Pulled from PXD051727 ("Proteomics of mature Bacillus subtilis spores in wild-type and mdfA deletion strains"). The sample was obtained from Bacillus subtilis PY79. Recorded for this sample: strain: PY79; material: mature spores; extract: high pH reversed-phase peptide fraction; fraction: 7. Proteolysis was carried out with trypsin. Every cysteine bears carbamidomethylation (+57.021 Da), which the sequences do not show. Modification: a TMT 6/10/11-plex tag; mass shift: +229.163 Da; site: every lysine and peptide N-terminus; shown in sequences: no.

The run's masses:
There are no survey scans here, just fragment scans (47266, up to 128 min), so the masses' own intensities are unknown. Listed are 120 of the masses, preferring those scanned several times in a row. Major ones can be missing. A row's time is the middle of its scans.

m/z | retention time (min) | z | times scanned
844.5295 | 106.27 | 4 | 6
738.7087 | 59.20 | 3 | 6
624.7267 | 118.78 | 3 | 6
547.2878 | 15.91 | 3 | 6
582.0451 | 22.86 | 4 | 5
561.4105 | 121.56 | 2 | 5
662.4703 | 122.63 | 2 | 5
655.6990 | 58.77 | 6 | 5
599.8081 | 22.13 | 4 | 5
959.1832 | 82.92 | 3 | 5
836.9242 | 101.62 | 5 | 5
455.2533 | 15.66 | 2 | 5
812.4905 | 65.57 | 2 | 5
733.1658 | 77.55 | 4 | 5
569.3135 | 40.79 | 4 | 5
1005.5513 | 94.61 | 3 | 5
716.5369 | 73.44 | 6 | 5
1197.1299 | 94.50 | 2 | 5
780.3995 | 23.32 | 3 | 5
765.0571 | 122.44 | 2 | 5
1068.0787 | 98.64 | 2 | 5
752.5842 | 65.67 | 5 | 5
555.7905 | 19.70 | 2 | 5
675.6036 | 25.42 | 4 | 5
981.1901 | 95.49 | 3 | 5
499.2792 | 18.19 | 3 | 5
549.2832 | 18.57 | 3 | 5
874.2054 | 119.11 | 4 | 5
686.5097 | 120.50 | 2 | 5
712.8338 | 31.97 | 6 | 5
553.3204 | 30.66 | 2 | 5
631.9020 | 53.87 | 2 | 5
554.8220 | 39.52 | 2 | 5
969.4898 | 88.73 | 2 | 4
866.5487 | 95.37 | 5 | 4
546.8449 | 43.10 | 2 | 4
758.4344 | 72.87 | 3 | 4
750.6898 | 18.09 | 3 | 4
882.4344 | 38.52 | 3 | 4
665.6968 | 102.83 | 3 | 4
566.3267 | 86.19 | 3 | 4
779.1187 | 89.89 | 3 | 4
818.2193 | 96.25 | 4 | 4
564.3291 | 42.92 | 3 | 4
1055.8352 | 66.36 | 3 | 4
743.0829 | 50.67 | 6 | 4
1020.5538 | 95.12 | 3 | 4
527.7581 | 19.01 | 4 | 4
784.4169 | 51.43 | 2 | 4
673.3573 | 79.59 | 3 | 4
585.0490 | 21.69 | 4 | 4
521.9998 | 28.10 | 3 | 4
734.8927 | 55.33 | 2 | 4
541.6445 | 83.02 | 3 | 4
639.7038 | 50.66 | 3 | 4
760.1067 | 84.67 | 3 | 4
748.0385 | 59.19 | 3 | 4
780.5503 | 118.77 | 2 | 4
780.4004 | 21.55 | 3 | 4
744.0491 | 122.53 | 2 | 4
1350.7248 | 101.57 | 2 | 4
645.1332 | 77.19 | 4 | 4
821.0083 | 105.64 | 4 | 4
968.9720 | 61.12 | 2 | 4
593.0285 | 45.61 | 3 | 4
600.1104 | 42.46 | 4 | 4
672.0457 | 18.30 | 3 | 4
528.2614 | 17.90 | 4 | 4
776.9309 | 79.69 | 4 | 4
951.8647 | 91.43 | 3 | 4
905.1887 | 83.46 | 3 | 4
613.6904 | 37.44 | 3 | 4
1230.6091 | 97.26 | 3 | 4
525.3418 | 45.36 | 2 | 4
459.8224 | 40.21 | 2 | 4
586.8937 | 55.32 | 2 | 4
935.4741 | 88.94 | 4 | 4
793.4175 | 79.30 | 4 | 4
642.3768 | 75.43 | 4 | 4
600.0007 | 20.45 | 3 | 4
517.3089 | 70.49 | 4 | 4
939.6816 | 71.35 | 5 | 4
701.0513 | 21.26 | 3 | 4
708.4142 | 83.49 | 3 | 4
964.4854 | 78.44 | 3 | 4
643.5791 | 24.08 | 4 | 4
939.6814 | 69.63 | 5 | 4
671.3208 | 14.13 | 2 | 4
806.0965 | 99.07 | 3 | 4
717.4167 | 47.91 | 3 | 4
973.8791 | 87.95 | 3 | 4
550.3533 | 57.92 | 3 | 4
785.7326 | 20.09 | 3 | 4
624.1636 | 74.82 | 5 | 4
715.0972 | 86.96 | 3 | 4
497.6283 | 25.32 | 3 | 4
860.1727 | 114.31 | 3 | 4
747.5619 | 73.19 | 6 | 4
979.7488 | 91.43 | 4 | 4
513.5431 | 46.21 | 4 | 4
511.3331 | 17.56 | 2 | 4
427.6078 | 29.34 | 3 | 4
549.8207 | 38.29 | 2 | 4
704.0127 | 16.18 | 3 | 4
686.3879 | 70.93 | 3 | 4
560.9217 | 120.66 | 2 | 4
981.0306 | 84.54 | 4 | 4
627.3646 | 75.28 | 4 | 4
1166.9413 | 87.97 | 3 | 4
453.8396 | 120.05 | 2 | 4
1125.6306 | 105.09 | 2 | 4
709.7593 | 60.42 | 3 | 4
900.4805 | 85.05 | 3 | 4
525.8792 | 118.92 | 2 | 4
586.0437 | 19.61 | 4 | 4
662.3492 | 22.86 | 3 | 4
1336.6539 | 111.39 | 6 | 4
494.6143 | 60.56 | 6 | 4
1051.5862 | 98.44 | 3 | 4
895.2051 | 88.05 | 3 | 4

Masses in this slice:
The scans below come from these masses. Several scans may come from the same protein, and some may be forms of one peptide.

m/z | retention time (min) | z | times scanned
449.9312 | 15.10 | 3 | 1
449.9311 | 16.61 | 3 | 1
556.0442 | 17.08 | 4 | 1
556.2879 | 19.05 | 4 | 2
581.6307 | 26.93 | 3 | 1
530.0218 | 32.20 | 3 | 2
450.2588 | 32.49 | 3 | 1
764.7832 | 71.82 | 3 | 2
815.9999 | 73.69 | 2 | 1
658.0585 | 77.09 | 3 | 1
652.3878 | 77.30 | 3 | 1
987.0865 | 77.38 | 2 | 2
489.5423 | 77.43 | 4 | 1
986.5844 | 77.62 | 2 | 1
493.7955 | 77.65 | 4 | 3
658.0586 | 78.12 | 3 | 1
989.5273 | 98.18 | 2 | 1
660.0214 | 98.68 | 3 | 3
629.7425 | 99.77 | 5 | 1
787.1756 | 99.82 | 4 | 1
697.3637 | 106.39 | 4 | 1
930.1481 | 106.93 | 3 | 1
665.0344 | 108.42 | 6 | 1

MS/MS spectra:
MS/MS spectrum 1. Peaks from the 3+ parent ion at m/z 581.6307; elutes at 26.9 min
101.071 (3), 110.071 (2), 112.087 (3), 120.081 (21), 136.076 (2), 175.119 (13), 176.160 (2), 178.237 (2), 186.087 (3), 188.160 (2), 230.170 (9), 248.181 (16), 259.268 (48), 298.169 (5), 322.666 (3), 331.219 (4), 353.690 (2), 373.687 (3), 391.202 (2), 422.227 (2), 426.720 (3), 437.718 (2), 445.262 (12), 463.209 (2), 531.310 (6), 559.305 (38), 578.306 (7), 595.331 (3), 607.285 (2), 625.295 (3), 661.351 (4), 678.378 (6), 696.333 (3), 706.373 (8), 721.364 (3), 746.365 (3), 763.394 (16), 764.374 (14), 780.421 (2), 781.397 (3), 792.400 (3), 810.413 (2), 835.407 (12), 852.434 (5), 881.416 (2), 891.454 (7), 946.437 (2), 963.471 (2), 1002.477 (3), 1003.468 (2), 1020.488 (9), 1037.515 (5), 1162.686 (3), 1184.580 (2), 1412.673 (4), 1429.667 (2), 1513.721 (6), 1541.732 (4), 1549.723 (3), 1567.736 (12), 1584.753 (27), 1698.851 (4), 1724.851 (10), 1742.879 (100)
Peak labels: 1742.879 (prec), 559.305 (b3), 120.081 (Imm-F), 763.394 (b5), 764.374 (y6-17), 175.119 (y1), 835.407 (y7-17), 445.262 (b2), 1020.488 (y9-17), 230.170 (intact tag), 706.373 (b4), 578.306 (y4-17), 891.454 (b6), 678.378 (a4), 531.310 (a3), 852.434 (y7), 1037.515 (y9), 298.169 (y4^2), 331.219 (b1), 1412.673 (b11), 101.071 (Imm-Q), 781.397 (y6), 112.087 (Imm-R-17), 426.720 (y7^2), 186.087 (int(GQ)), 1002.477 (b8-17), 595.331 (y4), 746.365 (b5-17), 1184.580 (y10), 963.471 (y8-17), 391.202 (y6^2), 136.076 (Imm-Y)
Candidate sequences:
#1 TNNFGQAGETYRR	secure
From: Catalase X (katX, P94377)

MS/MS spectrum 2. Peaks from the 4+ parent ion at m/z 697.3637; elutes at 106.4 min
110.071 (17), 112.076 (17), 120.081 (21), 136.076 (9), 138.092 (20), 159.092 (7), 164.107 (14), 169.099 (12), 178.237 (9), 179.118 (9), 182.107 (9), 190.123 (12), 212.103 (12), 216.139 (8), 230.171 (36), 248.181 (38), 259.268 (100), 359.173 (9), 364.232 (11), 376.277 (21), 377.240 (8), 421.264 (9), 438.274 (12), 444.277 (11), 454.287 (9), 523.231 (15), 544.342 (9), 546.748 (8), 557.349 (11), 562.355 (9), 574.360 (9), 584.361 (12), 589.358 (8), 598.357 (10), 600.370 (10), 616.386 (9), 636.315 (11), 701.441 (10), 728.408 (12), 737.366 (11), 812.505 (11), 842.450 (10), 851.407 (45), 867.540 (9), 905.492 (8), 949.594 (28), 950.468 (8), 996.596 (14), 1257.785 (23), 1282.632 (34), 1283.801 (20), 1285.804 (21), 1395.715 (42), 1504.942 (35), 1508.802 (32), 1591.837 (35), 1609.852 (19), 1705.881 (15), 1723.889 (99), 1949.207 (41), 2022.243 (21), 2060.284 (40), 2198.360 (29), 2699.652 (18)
Peak labels: 1723.889 (b12), 851.407 (y7), 1395.715 (b9), 230.171 (intact tag), 1591.837 (b11-18), 1282.632 (b8), 1508.802 (b10), 120.081 (Imm-F), 1609.852 (b11), 1705.881 (b12-18), 523.231 (y4), 636.315 (y5), 737.366 (y6), 950.468 (y8), 377.240 (b1)
Candidate sequences:
#1 FTEFERNELITNLVNTLSTCR	secure
From: Catalase X (katX, P94377)

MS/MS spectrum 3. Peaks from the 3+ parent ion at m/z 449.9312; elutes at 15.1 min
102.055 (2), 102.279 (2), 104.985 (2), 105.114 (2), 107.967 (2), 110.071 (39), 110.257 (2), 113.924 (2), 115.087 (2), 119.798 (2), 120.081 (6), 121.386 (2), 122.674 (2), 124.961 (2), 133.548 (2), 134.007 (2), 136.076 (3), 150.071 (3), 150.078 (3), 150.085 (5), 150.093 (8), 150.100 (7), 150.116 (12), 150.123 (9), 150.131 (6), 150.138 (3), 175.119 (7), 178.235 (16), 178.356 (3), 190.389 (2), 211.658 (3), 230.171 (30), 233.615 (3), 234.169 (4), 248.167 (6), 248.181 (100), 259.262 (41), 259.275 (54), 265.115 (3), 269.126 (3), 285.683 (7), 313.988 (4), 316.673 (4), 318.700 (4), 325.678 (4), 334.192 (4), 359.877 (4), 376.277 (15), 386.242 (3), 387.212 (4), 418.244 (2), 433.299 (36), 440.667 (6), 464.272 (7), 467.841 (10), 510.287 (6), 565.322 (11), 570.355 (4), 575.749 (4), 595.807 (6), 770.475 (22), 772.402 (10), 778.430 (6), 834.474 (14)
Peak labels: 110.071 (Imm-H), 433.299 (y2), 230.171 (intact tag), 376.277 (y1), 565.322 (b3), 464.272 (b2), 285.683 (y3^2), 778.430 (b5), 120.081 (Imm-F), 570.355 (y3), 334.192 (y4-17^2)
Candidate sequences:
#1 FSTVNHGK	probable
From: Catalase X (katX, P94377)

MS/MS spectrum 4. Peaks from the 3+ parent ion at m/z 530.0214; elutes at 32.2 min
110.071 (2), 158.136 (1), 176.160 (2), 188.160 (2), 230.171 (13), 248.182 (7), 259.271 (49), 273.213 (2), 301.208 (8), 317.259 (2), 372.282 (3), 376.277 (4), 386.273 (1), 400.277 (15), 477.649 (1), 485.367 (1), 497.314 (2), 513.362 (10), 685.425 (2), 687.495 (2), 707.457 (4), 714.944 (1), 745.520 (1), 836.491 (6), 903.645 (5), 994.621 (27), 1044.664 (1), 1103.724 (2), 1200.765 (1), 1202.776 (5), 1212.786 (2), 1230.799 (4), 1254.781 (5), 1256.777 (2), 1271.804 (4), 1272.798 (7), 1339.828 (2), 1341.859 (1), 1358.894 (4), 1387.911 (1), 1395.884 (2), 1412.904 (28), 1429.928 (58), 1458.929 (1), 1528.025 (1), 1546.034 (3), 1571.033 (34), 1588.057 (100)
Peak labels: 1588.057 (prec), 230.171 (intact tag), 903.645 (y4), 376.277 (y1), 1103.724 (y6), 1212.786 (b7), 685.425 (b4), 386.273 (b1)
Candidate sequences:
#1 RVAEGLKK	probable
From: Catalase X (katX, P94377)

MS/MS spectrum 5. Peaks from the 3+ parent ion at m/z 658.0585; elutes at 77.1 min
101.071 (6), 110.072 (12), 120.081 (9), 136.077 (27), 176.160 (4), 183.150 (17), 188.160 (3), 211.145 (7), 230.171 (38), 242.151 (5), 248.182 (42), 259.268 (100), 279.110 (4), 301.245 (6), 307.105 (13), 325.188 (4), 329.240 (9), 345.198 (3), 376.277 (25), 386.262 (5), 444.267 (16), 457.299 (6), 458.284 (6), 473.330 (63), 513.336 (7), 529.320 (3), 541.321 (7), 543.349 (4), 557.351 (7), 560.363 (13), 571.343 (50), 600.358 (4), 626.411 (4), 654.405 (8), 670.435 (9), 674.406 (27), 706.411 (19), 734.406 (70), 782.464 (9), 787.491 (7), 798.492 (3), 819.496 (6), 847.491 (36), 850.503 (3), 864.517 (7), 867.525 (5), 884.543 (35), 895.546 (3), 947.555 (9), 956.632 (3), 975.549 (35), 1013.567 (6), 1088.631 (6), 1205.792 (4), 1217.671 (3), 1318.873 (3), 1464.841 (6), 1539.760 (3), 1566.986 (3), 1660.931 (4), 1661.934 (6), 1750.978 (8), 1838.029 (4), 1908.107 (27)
Peak labels: 734.406 (b5), 473.330 (y2), 571.343 (b4), 230.171 (intact tag), 847.491 (b6), 975.549 (b7), 884.543 (y6), 136.077 (Imm-Y), 674.406 (y4), 376.277 (y1), 706.411 (a5), 183.150 (int(LP-28)), 560.363 (y3), 947.555 (a7), 329.240 (b1), 211.145 (int(LP)), 787.491 (y5), 101.071 (Imm-Q), 819.496 (a6), 1088.631 (b8), 457.299 (b3), 301.245 (a1), 867.525 (y6-17), 386.262 (b2), 242.151 (int(LQ)), 325.188 (int(PIN)), 543.349 (a4)
Candidate sequences:
#1 VGANYLQLPINSPK	secure
From: Catalase X (katX, P94377)

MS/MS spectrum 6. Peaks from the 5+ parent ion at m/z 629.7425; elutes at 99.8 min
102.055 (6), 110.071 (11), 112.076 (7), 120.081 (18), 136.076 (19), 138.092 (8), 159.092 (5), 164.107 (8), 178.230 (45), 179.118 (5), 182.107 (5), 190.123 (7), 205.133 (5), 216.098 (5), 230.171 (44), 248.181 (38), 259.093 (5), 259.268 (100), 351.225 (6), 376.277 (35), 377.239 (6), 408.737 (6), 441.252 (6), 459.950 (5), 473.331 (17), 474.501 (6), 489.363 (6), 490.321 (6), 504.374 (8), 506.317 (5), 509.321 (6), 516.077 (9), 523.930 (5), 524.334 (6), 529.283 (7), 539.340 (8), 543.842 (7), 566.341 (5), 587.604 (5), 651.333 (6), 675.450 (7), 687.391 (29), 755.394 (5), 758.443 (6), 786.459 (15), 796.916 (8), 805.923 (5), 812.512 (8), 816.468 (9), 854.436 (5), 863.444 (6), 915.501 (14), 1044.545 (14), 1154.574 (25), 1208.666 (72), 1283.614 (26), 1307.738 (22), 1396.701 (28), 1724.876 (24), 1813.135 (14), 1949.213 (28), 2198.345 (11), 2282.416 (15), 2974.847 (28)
Peak labels: 1208.666 (y8), 230.171 (intact tag), 376.277 (y1), 1396.701 (b9), 1283.614 (b8), 1154.574 (b7), 1724.876 (b12), 1307.738 (y9), 120.081 (Imm-F), 796.916 (b11-18^2), 377.239 (b1), 102.055 (Imm-E), 854.436 (b12-17^2), 755.394 (b10^2), 805.923 (b11^2)
Candidate sequences:
#1 FTEFERN(+0.98)ELITNLVNTLSTCRK	probable
From: Catalase X (katX, P94377)

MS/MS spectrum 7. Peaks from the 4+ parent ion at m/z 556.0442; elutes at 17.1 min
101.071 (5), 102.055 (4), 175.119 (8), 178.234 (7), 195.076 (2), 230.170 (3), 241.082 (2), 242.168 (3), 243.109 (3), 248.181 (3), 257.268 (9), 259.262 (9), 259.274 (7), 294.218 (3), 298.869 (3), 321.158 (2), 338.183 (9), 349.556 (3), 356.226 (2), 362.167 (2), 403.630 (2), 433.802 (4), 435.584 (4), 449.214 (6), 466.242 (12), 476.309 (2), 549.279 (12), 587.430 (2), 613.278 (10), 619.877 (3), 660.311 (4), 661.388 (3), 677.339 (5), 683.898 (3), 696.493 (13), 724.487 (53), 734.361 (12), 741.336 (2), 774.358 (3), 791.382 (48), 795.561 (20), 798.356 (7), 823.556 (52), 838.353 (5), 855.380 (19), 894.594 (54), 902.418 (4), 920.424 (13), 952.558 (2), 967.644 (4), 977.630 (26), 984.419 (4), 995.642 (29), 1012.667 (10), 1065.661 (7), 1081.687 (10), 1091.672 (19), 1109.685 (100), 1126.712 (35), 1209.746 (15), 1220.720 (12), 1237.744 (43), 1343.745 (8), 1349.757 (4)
Peak labels: 1109.685 (b6), 894.594 (b4), 724.487 (b2), 823.556 (b3), 791.382 (y7-64), 1237.744 (b7), 995.642 (b5), 977.630 (b5-18), 795.561 (a3), 855.380 (y7), 1091.672 (b6-18), 1209.746 (a7), 696.493 (a2), 920.424 (y8-64), 466.242 (y3), 1220.720 (b7-17), 734.361 (y6-64), 549.279 (y4-64), 613.278 (y4), 1081.687 (a6), 338.183 (y2), 175.119 (y1), 798.356 (y6), 449.214 (y3-17), 101.071 (Imm-Q), 677.339 (y5-64), 838.353 (y7-17), 967.644 (a5), 1349.757 (b8-17), 102.055 (Imm-E), 984.419 (y8), 230.170 (intact tag), 294.218 (b1^2), 243.109 (int(NQ)), 298.869 (b4^3), 683.898 (b8^2), 242.168 (b2^3), 587.430 (b1), 321.158 (y2-17), 741.336 (y5)
Candidate sequences:
#1 KHVATNQEGGQM(+15.99)QYR	secure
From: Catalase X (katX, P94377)

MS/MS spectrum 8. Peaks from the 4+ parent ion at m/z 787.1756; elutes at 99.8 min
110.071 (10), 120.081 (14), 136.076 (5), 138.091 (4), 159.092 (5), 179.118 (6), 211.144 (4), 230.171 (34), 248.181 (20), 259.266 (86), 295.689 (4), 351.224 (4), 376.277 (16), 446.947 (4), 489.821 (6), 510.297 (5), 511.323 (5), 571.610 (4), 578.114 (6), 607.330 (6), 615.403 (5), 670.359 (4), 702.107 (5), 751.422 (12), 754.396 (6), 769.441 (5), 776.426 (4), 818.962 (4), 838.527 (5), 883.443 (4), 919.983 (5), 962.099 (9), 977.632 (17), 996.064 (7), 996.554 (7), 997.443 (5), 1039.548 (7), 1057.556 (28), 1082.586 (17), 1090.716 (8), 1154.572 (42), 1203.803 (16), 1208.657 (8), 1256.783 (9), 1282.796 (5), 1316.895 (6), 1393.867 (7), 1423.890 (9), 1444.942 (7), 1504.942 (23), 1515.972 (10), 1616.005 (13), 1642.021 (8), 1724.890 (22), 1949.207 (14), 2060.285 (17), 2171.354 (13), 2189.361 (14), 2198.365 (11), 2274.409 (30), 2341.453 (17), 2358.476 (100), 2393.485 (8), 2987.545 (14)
Peak labels: 1154.572 (b7), 230.171 (intact tag), 376.277 (y1), 120.081 (Imm-F), 1208.657 (y8), 1039.548 (b6), 996.064 (y15^2), 754.396 (b4), 607.330 (b3), 883.443 (b5), 776.426 (y4-17)
Candidate sequences:
#1 FTEFERN(+0.98)ELITNLVNTLSTCRK isolated at M+1	uncertain
#2 FTEFERNELITN(+0.98)LVNTLSTCRK isolated at M+1	outside chance
From: Catalase X (katX, P94377)

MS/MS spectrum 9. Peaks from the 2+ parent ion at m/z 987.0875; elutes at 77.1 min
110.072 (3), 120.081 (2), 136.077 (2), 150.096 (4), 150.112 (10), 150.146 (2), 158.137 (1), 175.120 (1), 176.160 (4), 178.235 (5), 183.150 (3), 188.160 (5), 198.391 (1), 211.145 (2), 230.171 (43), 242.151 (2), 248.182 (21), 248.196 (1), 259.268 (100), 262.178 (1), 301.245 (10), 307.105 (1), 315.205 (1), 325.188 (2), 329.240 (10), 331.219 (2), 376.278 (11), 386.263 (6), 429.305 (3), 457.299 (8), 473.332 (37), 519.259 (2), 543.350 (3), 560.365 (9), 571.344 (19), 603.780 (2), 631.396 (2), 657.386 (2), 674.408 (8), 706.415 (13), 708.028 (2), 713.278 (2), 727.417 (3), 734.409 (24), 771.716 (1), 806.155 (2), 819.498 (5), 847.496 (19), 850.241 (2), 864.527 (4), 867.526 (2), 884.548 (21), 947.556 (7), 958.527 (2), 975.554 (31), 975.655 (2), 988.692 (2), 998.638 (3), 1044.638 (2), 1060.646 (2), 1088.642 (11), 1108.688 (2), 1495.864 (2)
Peak labels: 230.171 (intact tag), 473.332 (y2), 975.554 (b7), 734.409 (b5), 884.548 (y6), 571.344 (b4), 847.496 (b6), 706.415 (a5), 376.278 (y1), 1088.642 (b8), 329.240 (b1), 301.245 (a1), 560.365 (y3), 457.299 (b3), 674.408 (y4), 947.556 (a7), 386.263 (b2), 819.498 (a6), 543.350 (a4), 429.305 (a3), 183.150 (int(LP-28)), 211.145 (int(LP)), 867.526 (y6-17), 1060.646 (a8), 958.527 (b7-17), 242.151 (int(LQ)), 519.259 (int(NYLQ)), 136.077 (Imm-Y), 657.386 (y4-17), 325.188 (int(PIN))
Candidate sequences:
#1 VGANYLQLPINSPK isolated at M+1	secure
From: Catalase X (katX, P94377)

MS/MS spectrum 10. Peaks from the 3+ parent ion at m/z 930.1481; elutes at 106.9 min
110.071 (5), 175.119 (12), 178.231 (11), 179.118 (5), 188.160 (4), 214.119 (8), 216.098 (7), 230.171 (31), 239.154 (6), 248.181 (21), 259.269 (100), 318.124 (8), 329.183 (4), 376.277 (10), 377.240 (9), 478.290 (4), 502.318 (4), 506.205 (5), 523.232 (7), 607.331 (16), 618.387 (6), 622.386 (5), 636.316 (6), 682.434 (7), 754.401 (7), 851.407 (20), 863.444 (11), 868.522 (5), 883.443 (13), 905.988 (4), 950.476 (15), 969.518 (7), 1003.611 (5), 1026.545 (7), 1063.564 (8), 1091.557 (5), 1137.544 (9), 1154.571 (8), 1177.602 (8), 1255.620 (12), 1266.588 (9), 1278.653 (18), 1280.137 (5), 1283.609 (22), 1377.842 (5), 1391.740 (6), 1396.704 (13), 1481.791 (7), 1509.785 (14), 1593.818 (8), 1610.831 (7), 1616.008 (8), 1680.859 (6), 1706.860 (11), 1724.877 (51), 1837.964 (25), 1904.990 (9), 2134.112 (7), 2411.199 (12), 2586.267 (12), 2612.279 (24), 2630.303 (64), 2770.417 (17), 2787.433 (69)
Peak labels: 2787.433 (prec), 1724.877 (b12), 230.171 (intact tag), 1837.964 (b13), 1283.609 (b8), 851.407 (y7), 1278.653 (y11), 607.331 (b3), 950.476 (y8), 1509.785 (b10), 883.443 (b5), 1396.704 (b9), 2411.199 (y20), 175.119 (y1), 1255.620 (a8), 1706.860 (b12-18), 1137.544 (b7-17), 1904.990 (y16), 377.240 (b1), 1266.588 (b8-17), 1177.602 (y10), 1154.571 (b7), 1593.818 (b11-17), 318.124 (y2-17), 214.119 (int(VN)), 1063.564 (y9), 1610.831 (b11), 754.401 (b4), 216.098 (int(TN)), 1481.791 (a10), 523.232 (y4), 2134.112 (b16-18), 636.316 (y5), 1391.740 (y12), 506.205 (y4-17), 329.183 (int(ITN)), 478.290 (b2)
Candidate sequences:
#1 FTEFERN(+0.98)ELITNLVNTLSTCR isolated at M+1	probable
From: Catalase X (katX, P94377)

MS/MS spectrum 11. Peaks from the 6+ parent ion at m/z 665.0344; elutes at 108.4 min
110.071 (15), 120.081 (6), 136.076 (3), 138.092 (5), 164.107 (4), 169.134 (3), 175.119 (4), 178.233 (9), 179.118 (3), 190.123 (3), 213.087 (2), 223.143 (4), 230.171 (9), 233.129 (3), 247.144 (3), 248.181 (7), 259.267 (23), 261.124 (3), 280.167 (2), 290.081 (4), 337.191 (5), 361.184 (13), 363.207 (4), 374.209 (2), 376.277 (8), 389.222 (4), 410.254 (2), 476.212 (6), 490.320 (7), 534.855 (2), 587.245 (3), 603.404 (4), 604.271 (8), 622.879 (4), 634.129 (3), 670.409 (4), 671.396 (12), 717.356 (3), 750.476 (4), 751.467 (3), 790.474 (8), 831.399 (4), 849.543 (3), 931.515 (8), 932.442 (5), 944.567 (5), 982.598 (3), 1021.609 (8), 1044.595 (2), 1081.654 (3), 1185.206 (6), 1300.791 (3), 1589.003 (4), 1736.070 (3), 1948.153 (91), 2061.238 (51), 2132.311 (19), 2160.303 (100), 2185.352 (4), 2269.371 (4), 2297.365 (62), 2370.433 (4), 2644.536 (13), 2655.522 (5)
Peak labels: 2160.303 (b14), 1948.153 (b12), 2297.365 (b15), 2061.238 (b13), 2132.311 (a14), 110.071 (Imm-H), 361.184 (y3), 230.171 (intact tag), 1021.609 (b6), 604.271 (y5), 490.320 (b2), 476.212 (y4), 120.081 (Imm-F), 932.442 (y8), 831.399 (y7), 750.476 (b4), 1589.003 (b9), 175.119 (y1), 2269.371 (a15), 1736.070 (b10), 587.245 (y5-17), 717.356 (y6), 213.087 (int(DP))
Candidate sequences:
#1 IFFIRDPLKFPDLVHAFQPDPVTNIQDGER isolated at M+2	probable
From: Catalase X (katX, P94377)

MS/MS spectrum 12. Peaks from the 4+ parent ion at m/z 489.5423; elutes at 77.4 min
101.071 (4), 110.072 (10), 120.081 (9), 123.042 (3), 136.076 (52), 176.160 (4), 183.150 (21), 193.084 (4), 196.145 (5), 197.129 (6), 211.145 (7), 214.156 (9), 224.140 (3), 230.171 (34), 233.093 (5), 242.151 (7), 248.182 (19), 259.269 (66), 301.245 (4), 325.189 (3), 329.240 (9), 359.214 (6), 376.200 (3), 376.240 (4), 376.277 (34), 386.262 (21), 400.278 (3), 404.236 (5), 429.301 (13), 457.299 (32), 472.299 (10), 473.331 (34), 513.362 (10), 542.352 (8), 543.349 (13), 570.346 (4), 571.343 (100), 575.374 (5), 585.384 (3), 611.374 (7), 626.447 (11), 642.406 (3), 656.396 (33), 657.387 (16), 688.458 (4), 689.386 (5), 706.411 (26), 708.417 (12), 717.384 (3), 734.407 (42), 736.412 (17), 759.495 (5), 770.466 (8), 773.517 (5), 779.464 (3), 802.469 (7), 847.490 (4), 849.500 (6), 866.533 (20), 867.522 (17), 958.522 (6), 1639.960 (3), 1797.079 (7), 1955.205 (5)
Against scan 5, the neutral mass is about 17.01 Da lighter. The peaks in common include that scan's b1, b2, b3, b4, b5, b6, y1 and y2. Moved by the same mass: scan 5's y5 to 770.466, y6 to 867.522.
Peak labels: 571.343 (b4), 136.076 (Imm-Y), 734.407 (b5), 473.331 (y2), 230.171 (intact tag), 376.277 (y1), 457.299 (b3), 706.411 (a5), 183.150 (int(LP-28)), 386.262 (b2), 867.522 (y6), 543.349 (a4), 429.301 (a3), 329.240 (b1), 214.156 (int(LQ-28)), 542.352 (y3-18), 770.466 (y5), 242.151 (int(LQ)), 211.145 (int(LP)), 611.374 (y9^2), 849.500 (y6-18), 958.522 (b7-17), 847.490 (b6), 101.071 (Imm-Q), 301.245 (a1), 717.384 (b5-17)
Candidate sequences:
#1 VGANYLQLPIN(-17.03)SPK	favoured
#2 VGANYLQ(-17.03)LPINSPK	outside chance
The site of the modification is ambiguous.
From: Catalase X (katX, P94377), if the peptide is right

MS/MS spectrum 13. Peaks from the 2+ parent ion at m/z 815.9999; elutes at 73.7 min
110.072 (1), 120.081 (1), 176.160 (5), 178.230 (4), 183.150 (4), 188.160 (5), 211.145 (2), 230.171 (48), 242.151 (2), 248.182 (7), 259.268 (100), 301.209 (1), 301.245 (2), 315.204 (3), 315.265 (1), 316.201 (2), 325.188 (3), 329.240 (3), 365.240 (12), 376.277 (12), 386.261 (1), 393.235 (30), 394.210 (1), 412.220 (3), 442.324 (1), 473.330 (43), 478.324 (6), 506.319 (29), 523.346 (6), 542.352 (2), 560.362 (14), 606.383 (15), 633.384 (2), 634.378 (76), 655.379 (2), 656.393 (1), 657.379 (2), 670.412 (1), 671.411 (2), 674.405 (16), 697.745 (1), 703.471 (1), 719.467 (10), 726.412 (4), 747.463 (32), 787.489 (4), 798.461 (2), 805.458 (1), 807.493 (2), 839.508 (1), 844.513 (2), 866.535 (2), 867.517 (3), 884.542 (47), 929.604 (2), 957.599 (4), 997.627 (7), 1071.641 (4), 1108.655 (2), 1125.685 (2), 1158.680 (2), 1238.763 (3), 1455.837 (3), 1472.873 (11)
Against scan 5, this peptide measures about 341.17 Da lighter. Shared peaks include that scan's y1, y2, y3, y4, y5 and y6. Moved by the same mass: scan 5's b5 to 393.235 (b1 here), b6 to 506.319 (b2 here), b7 to 634.378 (b3 here), b8 to 747.463 (b4 here).
Peak labels: 634.378 (b3), 230.171 (intact tag), 884.542 (y6), 473.330 (y2), 747.463 (b4), 393.235 (b1), 506.319 (b2), 674.405 (y4), 606.383 (a3), 560.362 (y3), 365.240 (a1), 376.277 (y1), 719.467 (a4), 997.627 (y7), 478.324 (a2), 787.489 (y5), 957.599 (b6), 1071.641 (b7), 183.150 (int(LP-28)), 325.188 (int(PIN)), 412.220 (int(PINS)), 867.517 (y6-17), 1238.763 (y9), 657.379 (y4-17), 807.493 (prec-17^2), 242.151 (int(LQ)), 1125.685 (y8), 211.145 (int(LP)), 844.513 (b5), 866.535 (y6-18), 1158.680 (b8), 542.352 (y3-18), 929.604 (a6), 1108.655 (y8-17), 656.393 (y4-18)
Candidate sequences:
#1 YLQLPINSPK	secure
From: Catalase X (katX, P94377)

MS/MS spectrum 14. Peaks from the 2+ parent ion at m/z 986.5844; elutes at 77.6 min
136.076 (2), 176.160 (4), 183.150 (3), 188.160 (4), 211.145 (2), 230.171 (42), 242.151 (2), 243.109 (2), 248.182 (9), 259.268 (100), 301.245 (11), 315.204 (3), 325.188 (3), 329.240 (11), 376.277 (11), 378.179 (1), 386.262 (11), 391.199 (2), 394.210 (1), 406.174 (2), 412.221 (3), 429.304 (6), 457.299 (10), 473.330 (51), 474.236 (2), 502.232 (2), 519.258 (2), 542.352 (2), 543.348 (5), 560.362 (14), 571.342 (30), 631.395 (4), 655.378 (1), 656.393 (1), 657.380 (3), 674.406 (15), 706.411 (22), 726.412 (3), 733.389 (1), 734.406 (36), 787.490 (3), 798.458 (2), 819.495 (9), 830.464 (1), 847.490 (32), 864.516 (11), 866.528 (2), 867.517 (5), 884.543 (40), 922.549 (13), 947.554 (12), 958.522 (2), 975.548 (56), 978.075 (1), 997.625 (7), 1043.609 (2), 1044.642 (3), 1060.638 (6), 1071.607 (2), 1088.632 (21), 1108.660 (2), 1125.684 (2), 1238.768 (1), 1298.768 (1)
Same neutral mass as scan 5, in a different charge state. The peaks in common include scan 5's b7, b8, y1, y2, y3, y4, y5 and y6.
Peak labels: 975.548 (b7), 473.330 (y2), 230.171 (intact tag), 884.543 (y6), 734.406 (b5), 847.490 (b6), 571.342 (b4), 706.411 (a5), 1088.632 (b8), 674.406 (y4), 560.362 (y3), 947.554 (a7), 386.262 (b2), 376.277 (y1), 301.245 (a1), 329.240 (b1), 457.299 (b3), 819.495 (a6), 997.625 (y7), 1060.638 (a8), 429.304 (a3), 543.348 (a4), 867.517 (y6-17), 325.188 (int(PIN)), 183.150 (int(LP-28)), 787.490 (y5), 657.380 (y4-17), 412.221 (int(PINS)), 958.522 (b7-17), 542.352 (y3-18), 519.258 (int(NYLQ)), 1071.607 (b8-17), 211.145 (int(LP)), 242.151 (int(LQ)), 866.528 (y6-18), 1125.684 (y8), 406.174 (int(GANY)), 1108.660 (y8-17), 391.199 (int(NYL)), 136.076 (Imm-Y), 243.109 (int(GAN)), 1238.768 (y9), 978.075 (prec-17^2), 1298.768 (b10), 830.464 (b6-17), 656.393 (y4-18)
Candidate sequences:
#1 VGANYLQLPINSPK	secure
From: Catalase X (katX, P94377)

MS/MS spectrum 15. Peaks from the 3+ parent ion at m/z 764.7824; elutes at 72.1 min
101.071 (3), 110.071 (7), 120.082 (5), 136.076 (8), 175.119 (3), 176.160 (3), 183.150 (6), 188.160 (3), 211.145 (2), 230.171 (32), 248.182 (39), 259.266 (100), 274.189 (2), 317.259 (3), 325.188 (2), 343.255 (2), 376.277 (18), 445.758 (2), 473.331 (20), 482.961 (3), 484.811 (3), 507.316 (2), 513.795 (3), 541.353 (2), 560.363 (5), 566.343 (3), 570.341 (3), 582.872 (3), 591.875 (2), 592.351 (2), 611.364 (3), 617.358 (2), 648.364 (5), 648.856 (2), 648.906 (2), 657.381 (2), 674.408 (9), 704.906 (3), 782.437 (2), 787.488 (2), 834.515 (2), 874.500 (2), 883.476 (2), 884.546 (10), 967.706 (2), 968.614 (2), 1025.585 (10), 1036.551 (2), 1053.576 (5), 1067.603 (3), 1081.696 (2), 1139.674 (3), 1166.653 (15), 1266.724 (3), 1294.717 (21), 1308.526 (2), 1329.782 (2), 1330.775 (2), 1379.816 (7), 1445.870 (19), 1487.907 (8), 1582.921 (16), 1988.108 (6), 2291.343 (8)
Peak labels: 230.171 (intact tag), 1294.717 (b9), 473.331 (y2), 376.277 (y1), 1166.653 (b8), 1025.585 (a7), 884.546 (y6), 674.408 (y4), 2291.343 (prec), 136.076 (Imm-Y), 1053.576 (b7), 560.363 (y3), 1266.724 (a9), 101.071 (Imm-Q), 1036.551 (b7-17), 325.188 (int(PIN)), 445.758 (b6^2), 657.381 (y4-17), 787.488 (y5)
Candidate sequences:
#1 YRVGANYLQLPINSPK isolated at M+1	secure
From: Catalase X (katX, P94377)

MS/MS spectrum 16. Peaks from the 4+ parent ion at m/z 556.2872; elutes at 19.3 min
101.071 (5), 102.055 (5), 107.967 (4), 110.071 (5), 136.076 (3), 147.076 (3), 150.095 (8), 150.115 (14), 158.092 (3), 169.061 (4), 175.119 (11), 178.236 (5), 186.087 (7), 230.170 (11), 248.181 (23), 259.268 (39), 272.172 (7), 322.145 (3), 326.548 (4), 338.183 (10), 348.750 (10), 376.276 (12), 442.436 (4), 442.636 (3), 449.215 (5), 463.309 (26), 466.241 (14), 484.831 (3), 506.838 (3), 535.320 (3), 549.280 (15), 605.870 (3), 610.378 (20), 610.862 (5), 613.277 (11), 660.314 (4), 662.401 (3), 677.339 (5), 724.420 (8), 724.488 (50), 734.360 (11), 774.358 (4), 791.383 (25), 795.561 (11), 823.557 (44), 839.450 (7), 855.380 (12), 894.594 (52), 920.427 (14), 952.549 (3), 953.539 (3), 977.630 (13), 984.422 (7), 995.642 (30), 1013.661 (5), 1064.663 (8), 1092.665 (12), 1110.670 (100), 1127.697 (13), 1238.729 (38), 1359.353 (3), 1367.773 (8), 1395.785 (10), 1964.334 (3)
Compared with scan 7, this peptide measures about 0.97 Da heavier. The peaks in common include scan 7's b4, b5, y1, y2, y3, y4, y7 and y8. Shifted by that mass: scan 7's b6 to 1110.670, b7 to 1238.729.
Peak labels: 1110.670 (b6), 894.594 (b4), 724.488 (b2), 823.557 (b3), 1238.729 (b7), 995.642 (b5), 791.383 (y7-64), 549.280 (y4-64), 920.427 (y8-64), 466.241 (y3), 977.630 (b5-18), 855.380 (y7), 1092.665 (b6-18), 613.277 (y4), 175.119 (y1), 230.170 (intact tag), 734.360 (y6-64), 795.561 (a3), 338.183 (y2), 1367.773 (b8), 984.422 (y8), 186.087 (int(GQ)), 610.862 (b7-18^2), 449.215 (y3-17), 101.071 (Imm-Q), 677.339 (y5-64), 110.071 (Imm-H), 102.055 (Imm-E), 136.076 (Imm-Y), 158.092 (y1-17)
Candidate sequences:
#1 KHVATN(+0.98)QEGGQM(+15.99)QYR	probable
From: Catalase X (katX, P94377)

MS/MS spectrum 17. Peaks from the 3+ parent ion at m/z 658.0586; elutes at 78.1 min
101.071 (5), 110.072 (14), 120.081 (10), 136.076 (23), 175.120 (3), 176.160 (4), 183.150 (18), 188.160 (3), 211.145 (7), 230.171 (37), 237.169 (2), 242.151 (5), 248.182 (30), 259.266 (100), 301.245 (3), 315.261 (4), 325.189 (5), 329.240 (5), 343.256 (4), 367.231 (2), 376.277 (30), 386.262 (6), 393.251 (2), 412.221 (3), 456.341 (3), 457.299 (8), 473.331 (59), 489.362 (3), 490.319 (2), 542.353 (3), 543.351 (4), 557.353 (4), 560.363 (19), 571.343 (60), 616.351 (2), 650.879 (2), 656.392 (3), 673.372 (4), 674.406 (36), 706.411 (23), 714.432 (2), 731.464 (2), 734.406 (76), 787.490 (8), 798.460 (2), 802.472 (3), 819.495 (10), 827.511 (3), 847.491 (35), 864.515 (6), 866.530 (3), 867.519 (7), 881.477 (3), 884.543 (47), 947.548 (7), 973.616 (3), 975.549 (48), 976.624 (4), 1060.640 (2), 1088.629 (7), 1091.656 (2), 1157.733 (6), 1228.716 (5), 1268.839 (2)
Same neutral mass as scan 14, in a different charge state. Shared peaks include that scan's b7, b8, y1, y2, y3, y4, y5 and y6.
Peak labels: 734.406 (b5), 571.343 (b4), 473.331 (y2), 975.549 (b7), 884.543 (y6), 230.171 (intact tag), 674.406 (y4), 847.491 (b6), 376.277 (y1), 136.076 (Imm-Y), 706.411 (a5), 560.363 (y3), 183.150 (int(LP-28)), 819.495 (a6), 457.299 (b3), 787.490 (y5), 867.519 (y6-17), 947.548 (a7), 1088.629 (b8), 211.145 (int(LP)), 386.262 (b2), 101.071 (Imm-Q), 325.189 (int(PIN)), 329.240 (b1), 242.151 (int(LQ)), 543.351 (a4), 301.245 (a1), 412.221 (int(PINS)), 866.530 (y6-18), 656.392 (y4-18), 542.353 (y3-18), 237.169 (y2^2), 1060.640 (a8)
Candidate sequences:
#1 VGANYLQLPINSPK	secure
From: Catalase X (katX, P94377)

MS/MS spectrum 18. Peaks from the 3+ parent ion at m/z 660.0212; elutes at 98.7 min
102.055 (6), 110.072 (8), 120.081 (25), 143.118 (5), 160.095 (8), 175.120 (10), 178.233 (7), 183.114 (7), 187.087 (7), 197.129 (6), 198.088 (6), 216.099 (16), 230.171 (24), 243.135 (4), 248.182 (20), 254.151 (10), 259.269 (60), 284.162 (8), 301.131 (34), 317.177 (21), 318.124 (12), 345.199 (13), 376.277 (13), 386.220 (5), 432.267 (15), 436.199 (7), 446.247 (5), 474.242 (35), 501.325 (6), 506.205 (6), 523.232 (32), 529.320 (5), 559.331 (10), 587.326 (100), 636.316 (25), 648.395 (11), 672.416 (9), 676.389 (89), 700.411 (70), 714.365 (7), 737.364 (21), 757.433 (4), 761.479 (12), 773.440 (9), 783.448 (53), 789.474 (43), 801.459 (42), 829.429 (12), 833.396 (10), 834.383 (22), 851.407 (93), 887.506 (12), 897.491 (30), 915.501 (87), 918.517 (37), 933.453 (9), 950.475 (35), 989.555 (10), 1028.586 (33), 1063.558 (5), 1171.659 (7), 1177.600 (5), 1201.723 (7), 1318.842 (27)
Against scan 2, the neutral mass is about 808.38 Da lighter. The peaks in common include scan 2's y4, y5, y6, y7 and y8. Moved by the same mass: scan 2's b8 to 474.242 (b2 here), b9 to 587.326 (b3 here), b10 to 700.411 (b4 here), b11 to 801.459 (b5 here), b12 to 915.501 (b6 here).
Peak labels: 587.326 (b3), 851.407 (y7), 915.501 (b6), 700.411 (b4), 783.448 (b5-18), 801.459 (b5), 950.475 (y8), 474.242 (b2), 1028.586 (b7), 523.232 (y4), 897.491 (b6-18), 636.316 (y5), 230.171 (intact tag), 834.383 (y7-17), 737.364 (y6), 216.099 (int(TN)), 345.199 (b1), 887.506 (a6), 318.124 (y2-17), 833.396 (y7-18), 559.331 (a3), 175.120 (y1), 672.416 (a4), 933.453 (y8-17), 436.199 (y3), 198.088 (int(TN-18)), 102.055 (Imm-E), 506.205 (y4-17), 446.247 (a2), 1063.558 (y9), 1177.600 (y10), 243.135 (int(EL))
Candidate sequences:
#1 N(+0.98)ELITNLVNTLSTCR	secure
From: Catalase X (katX, P94377)

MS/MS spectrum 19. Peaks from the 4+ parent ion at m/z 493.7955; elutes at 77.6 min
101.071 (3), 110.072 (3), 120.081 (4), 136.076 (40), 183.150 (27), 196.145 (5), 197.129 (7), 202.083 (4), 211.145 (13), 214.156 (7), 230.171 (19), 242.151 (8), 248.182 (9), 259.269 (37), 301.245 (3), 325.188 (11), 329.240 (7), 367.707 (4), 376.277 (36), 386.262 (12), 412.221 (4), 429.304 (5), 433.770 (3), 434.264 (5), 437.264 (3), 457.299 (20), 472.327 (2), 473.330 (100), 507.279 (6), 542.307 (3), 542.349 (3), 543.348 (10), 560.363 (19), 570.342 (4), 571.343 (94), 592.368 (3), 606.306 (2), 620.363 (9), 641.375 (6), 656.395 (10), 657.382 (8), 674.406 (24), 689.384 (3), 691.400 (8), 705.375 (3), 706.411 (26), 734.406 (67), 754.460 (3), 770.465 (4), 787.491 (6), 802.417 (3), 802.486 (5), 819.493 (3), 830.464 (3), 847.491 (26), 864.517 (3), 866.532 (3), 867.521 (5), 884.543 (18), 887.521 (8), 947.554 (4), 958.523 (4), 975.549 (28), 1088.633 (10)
The same neutral mass as scan 5, in a different charge state. Recurring here: scan 5's b7, b8, y1, y2, y3, y4, y5 and y6.
Peak labels: 473.330 (y2), 571.343 (b4), 734.406 (b5), 136.076 (Imm-Y), 376.277 (y1), 975.549 (b7), 183.150 (int(LP-28)), 847.491 (b6), 706.411 (a5), 674.406 (y4), 457.299 (b3), 560.363 (y3), 230.171 (intact tag), 884.543 (y6), 211.145 (int(LP)), 386.262 (b2), 325.188 (int(PIN)), 1088.633 (b8), 656.395 (y4-18), 543.348 (a4), 657.382 (y4-17), 242.151 (int(LQ)), 214.156 (int(LQ-28)), 329.240 (b1), 787.491 (y5), 867.521 (y6-17), 434.264 (y6-17^2), 429.304 (a3), 770.465 (y5-17), 947.554 (a7), 958.523 (b7-17), 202.083 (int(NS)), 412.221 (int(PINS)), 101.071 (Imm-Q), 433.770 (y6-18^2), 866.532 (y6-18), 819.493 (a6), 301.245 (a1), 542.349 (y3-18), 830.464 (b6-17)
Candidate sequences:
#1 VGANYLQLPINSPK	secure
From: Catalase X (katX, P94377)

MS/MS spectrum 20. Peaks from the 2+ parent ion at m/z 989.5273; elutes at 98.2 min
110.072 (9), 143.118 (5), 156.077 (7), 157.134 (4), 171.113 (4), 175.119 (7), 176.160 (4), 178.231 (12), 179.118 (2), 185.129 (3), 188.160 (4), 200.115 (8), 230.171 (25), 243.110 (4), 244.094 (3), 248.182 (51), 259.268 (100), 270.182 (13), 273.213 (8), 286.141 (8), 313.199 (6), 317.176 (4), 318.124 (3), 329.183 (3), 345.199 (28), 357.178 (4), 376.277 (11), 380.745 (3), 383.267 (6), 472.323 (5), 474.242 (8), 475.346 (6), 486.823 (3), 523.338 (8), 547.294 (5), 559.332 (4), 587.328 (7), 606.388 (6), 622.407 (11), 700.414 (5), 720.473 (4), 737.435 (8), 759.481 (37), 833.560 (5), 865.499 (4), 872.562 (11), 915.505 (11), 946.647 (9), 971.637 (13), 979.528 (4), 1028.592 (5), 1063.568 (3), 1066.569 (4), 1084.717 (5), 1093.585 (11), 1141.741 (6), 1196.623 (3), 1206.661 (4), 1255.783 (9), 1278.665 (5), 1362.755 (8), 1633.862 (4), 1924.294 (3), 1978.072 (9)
The same neutral mass as scan 18, at another charge. Shared peaks include scan 18's b1, b2, b3, b4, b6, b7, y1 and y9.
Peak labels: 345.199 (b1), 230.171 (intact tag), 915.505 (b6), 1978.072 (prec), 474.242 (b2), 175.119 (y1), 587.328 (b3), 1278.665 (y11), 700.414 (b4), 1028.592 (b7), 559.332 (a3), 1633.862 (y14), 318.124 (y2-17), 1063.568 (y9)
Candidate sequences:
#1 N(+0.98)ELITNLVNTLSTCR	secure
From: Catalase X (katX, P94377)

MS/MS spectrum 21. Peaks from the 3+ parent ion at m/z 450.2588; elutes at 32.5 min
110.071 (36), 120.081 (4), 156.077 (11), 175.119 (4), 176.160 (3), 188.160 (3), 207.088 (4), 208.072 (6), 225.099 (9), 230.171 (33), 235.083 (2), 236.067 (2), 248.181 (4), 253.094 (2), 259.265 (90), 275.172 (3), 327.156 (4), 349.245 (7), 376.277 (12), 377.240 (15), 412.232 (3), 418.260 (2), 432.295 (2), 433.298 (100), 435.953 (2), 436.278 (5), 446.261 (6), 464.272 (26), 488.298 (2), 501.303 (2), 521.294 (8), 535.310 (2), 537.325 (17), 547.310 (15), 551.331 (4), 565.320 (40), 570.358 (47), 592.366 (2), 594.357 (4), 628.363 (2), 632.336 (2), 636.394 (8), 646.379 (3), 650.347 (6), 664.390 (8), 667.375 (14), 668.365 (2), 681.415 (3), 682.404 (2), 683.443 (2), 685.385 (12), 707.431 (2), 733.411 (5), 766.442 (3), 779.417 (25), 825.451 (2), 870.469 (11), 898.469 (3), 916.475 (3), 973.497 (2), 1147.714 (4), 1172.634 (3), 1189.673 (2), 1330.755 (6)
Against scan 3, the neutral mass is about 0.98 Da heavier. Recurring here: that scan's b2, b3, y1, y2 and y3. Moved by the same mass: scan 3's b5 to 779.417.
Peak labels: 433.298 (y2), 570.358 (y3), 565.320 (b3), 110.071 (Imm-H), 230.171 (intact tag), 464.272 (b2), 779.417 (b5), 537.325 (a3), 377.240 (b1), 547.310 (b3-18), 667.375 (y4-18), 685.385 (y4), 376.277 (y1), 225.099 (int(N(+0.98)H-28)), 664.390 (b4), 636.394 (a4), 349.245 (a1), 446.261 (b2-18), 436.278 (a2), 120.081 (Imm-F), 646.379 (b4-18), 898.469 (b6-18), 916.475 (b6), 973.497 (b7), 253.094 (int(N(+0.98)H)), 668.365 (y4-17)
Candidate sequences:
#1 FSTVN(+0.98)HGK	secure
From: Catalase X (katX, P94377)

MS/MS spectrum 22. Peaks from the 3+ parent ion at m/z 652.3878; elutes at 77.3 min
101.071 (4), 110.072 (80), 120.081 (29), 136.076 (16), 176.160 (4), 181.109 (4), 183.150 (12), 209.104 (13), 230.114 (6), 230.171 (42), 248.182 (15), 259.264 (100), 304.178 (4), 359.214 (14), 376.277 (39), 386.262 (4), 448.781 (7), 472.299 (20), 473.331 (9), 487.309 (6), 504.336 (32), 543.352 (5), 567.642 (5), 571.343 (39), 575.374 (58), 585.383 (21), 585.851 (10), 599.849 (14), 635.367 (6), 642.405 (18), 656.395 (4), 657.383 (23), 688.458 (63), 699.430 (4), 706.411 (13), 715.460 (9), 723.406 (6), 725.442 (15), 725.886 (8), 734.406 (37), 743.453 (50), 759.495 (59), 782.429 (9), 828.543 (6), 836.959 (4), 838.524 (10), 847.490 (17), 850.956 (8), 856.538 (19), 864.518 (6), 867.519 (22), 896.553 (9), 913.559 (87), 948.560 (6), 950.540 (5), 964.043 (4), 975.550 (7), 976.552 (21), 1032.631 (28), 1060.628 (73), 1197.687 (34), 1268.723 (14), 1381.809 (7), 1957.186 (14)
Relative to scan 19, the neutral mass is about 17.01 Da lighter. Recurring here: that scan's b2, b4, b5, b6, b7, y1 and y2. Shifted by that mass: that scan's y4 to 657.383, y6 to 867.519.
Peak labels: 230.171 (intact tag), 571.343 (b4), 376.277 (y1), 734.406 (b5), 657.383 (y4), 867.519 (y6), 847.490 (b6), 136.076 (Imm-Y), 706.411 (a5), 473.331 (y2), 975.550 (b7), 543.352 (a4), 101.071 (Imm-Q), 386.262 (b2)
Candidate sequences:
#1 VGANYLQLPIN(-17.03)SPK	favoured
From: Catalase X (katX, P94377), if the peptide is right

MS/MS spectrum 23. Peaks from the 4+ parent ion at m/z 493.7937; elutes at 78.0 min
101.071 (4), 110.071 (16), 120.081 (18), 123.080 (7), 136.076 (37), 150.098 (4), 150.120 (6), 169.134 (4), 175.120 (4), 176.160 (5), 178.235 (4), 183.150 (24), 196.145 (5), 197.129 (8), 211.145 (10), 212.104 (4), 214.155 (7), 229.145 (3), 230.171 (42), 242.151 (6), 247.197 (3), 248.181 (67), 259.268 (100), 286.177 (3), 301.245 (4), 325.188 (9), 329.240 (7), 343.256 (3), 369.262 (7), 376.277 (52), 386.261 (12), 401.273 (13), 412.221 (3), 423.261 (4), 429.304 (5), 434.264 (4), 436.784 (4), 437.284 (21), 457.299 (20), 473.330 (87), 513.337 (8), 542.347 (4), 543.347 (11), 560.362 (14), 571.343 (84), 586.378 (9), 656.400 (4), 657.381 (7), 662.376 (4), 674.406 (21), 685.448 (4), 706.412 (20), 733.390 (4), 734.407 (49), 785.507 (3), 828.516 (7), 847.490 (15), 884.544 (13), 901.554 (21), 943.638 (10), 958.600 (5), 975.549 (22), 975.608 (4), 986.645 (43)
The same precursor as scan 19 and at about the same time. Shared peaks include scan 19's b5, b6, b7, y1, y2, y3, y4 and y6.
Peak labels: 473.330 (y2), 571.343 (b4), 376.277 (y1), 734.407 (b5), 230.171 (intact tag), 136.076 (Imm-Y), 183.150 (int(LP-28)), 975.549 (b7), 674.406 (y4), 457.299 (b3), 706.412 (a5), 847.490 (b6), 560.362 (y3), 884.544 (y6), 386.261 (b2), 543.347 (a4), 211.145 (int(LP)), 325.188 (int(PIN)), 657.381 (y4-17), 214.155 (int(LQ-28)), 329.240 (b1), 242.151 (int(LQ)), 429.304 (a3), 542.347 (y3-18), 101.071 (Imm-Q), 434.264 (y6-17^2), 301.245 (a1), 656.400 (y4-18), 412.221 (int(PINS))
Candidate sequences:
#1 VGANYLQLPINSPK	secure
From: Catalase X (katX, P94377)

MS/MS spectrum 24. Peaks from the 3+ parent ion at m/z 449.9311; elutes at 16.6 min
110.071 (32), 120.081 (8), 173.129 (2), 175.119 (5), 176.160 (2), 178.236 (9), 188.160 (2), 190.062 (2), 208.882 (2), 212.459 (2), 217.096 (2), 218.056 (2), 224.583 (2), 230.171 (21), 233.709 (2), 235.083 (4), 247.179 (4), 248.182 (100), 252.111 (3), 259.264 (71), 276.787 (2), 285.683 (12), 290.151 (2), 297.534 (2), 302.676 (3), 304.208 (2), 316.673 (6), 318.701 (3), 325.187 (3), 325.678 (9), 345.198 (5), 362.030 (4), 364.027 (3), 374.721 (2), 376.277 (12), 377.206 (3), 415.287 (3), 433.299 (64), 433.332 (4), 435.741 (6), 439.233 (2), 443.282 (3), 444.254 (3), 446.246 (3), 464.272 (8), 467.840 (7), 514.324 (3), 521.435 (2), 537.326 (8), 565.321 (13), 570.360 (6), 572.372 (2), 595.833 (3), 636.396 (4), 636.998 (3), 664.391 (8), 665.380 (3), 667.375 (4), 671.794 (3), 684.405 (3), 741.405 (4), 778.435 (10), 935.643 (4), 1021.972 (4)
Same precursor as scan 3, but 2 min later. The peaks in common include scan 3's b2, b3, b5, y1, y2, y3 and y3^2.
Peak labels: 433.299 (y2), 110.071 (Imm-H), 230.171 (intact tag), 565.321 (b3), 285.683 (y3^2), 376.277 (y1), 778.435 (b5), 464.272 (b2), 664.391 (b4), 537.326 (a3), 120.081 (Imm-F), 570.360 (y3), 636.396 (a4), 667.375 (y4-17), 684.405 (y4), 444.254 (prec-17^3), 415.287 (y2-18)
Candidate sequences:
#1 FSTVNHGK	secure
From: Catalase X (katX, P94377)

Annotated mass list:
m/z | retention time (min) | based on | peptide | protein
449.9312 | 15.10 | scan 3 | FSTVNHGK | katX
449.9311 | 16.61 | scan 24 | FSTVNHGK | katX
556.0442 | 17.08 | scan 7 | KHVATNQEGGQM(+15.99)QYR | katX
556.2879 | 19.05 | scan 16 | KHVATN(+0.98)QEGGQM(+15.99)QYR | katX
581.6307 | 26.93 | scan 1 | TNNFGQAGETYRR | katX
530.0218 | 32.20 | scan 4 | RVAEGLKK | katX
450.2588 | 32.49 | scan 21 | FSTVN(+0.98)HGK | katX
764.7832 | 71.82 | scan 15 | YRVGANYLQLPINSPK isolated at M+1 | katX
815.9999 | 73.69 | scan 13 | YLQLPINSPK | katX
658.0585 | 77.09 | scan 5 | VGANYLQLPINSPK | katX
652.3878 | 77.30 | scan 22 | VGANYLQLPIN(-17.03)SPK (uncertain) | katX, if the peptide is right
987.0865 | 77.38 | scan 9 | VGANYLQLPINSPK isolated at M+1 | katX
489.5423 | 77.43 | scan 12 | VGANYLQLPIN(-17.03)SPK (uncertain) | katX, if the peptide is right
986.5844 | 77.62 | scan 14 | VGANYLQLPINSPK | katX
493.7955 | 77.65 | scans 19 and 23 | VGANYLQLPINSPK | katX
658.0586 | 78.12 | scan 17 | VGANYLQLPINSPK | katX
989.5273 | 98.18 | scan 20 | N(+0.98)ELITNLVNTLSTCR | katX
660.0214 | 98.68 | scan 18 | N(+0.98)ELITNLVNTLSTCR | katX
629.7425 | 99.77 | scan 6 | FTEFERN(+0.98)ELITNLVNTLSTCRK | katX
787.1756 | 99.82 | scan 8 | FTEFERN(+0.98)ELITNLVNTLSTCRK isolated at M+1 (uncertain) | katX
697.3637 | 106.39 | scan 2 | FTEFERNELITNLVNTLSTCR | katX
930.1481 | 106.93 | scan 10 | FTEFERN(+0.98)ELITNLVNTLSTCR isolated at M+1 | katX
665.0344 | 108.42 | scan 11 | IFFIRDPLKFPDLVHAFQPDPVTNIQDGER isolated at M+2 | katX

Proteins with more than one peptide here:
- Scans 1, 2, 3, 4, 5, 6, 7, 8, 9, 10, 11, 13, 14, 15, 16, 17, 18, 19, 20, 21, 23 and 24: 11 peptides of Catalase X (katX, P94377). These scans cover residues 126-133, 165-194, 377-407, 454-488 and 508-515 of its 547 residues. Scans 12 and 22 may belong here too.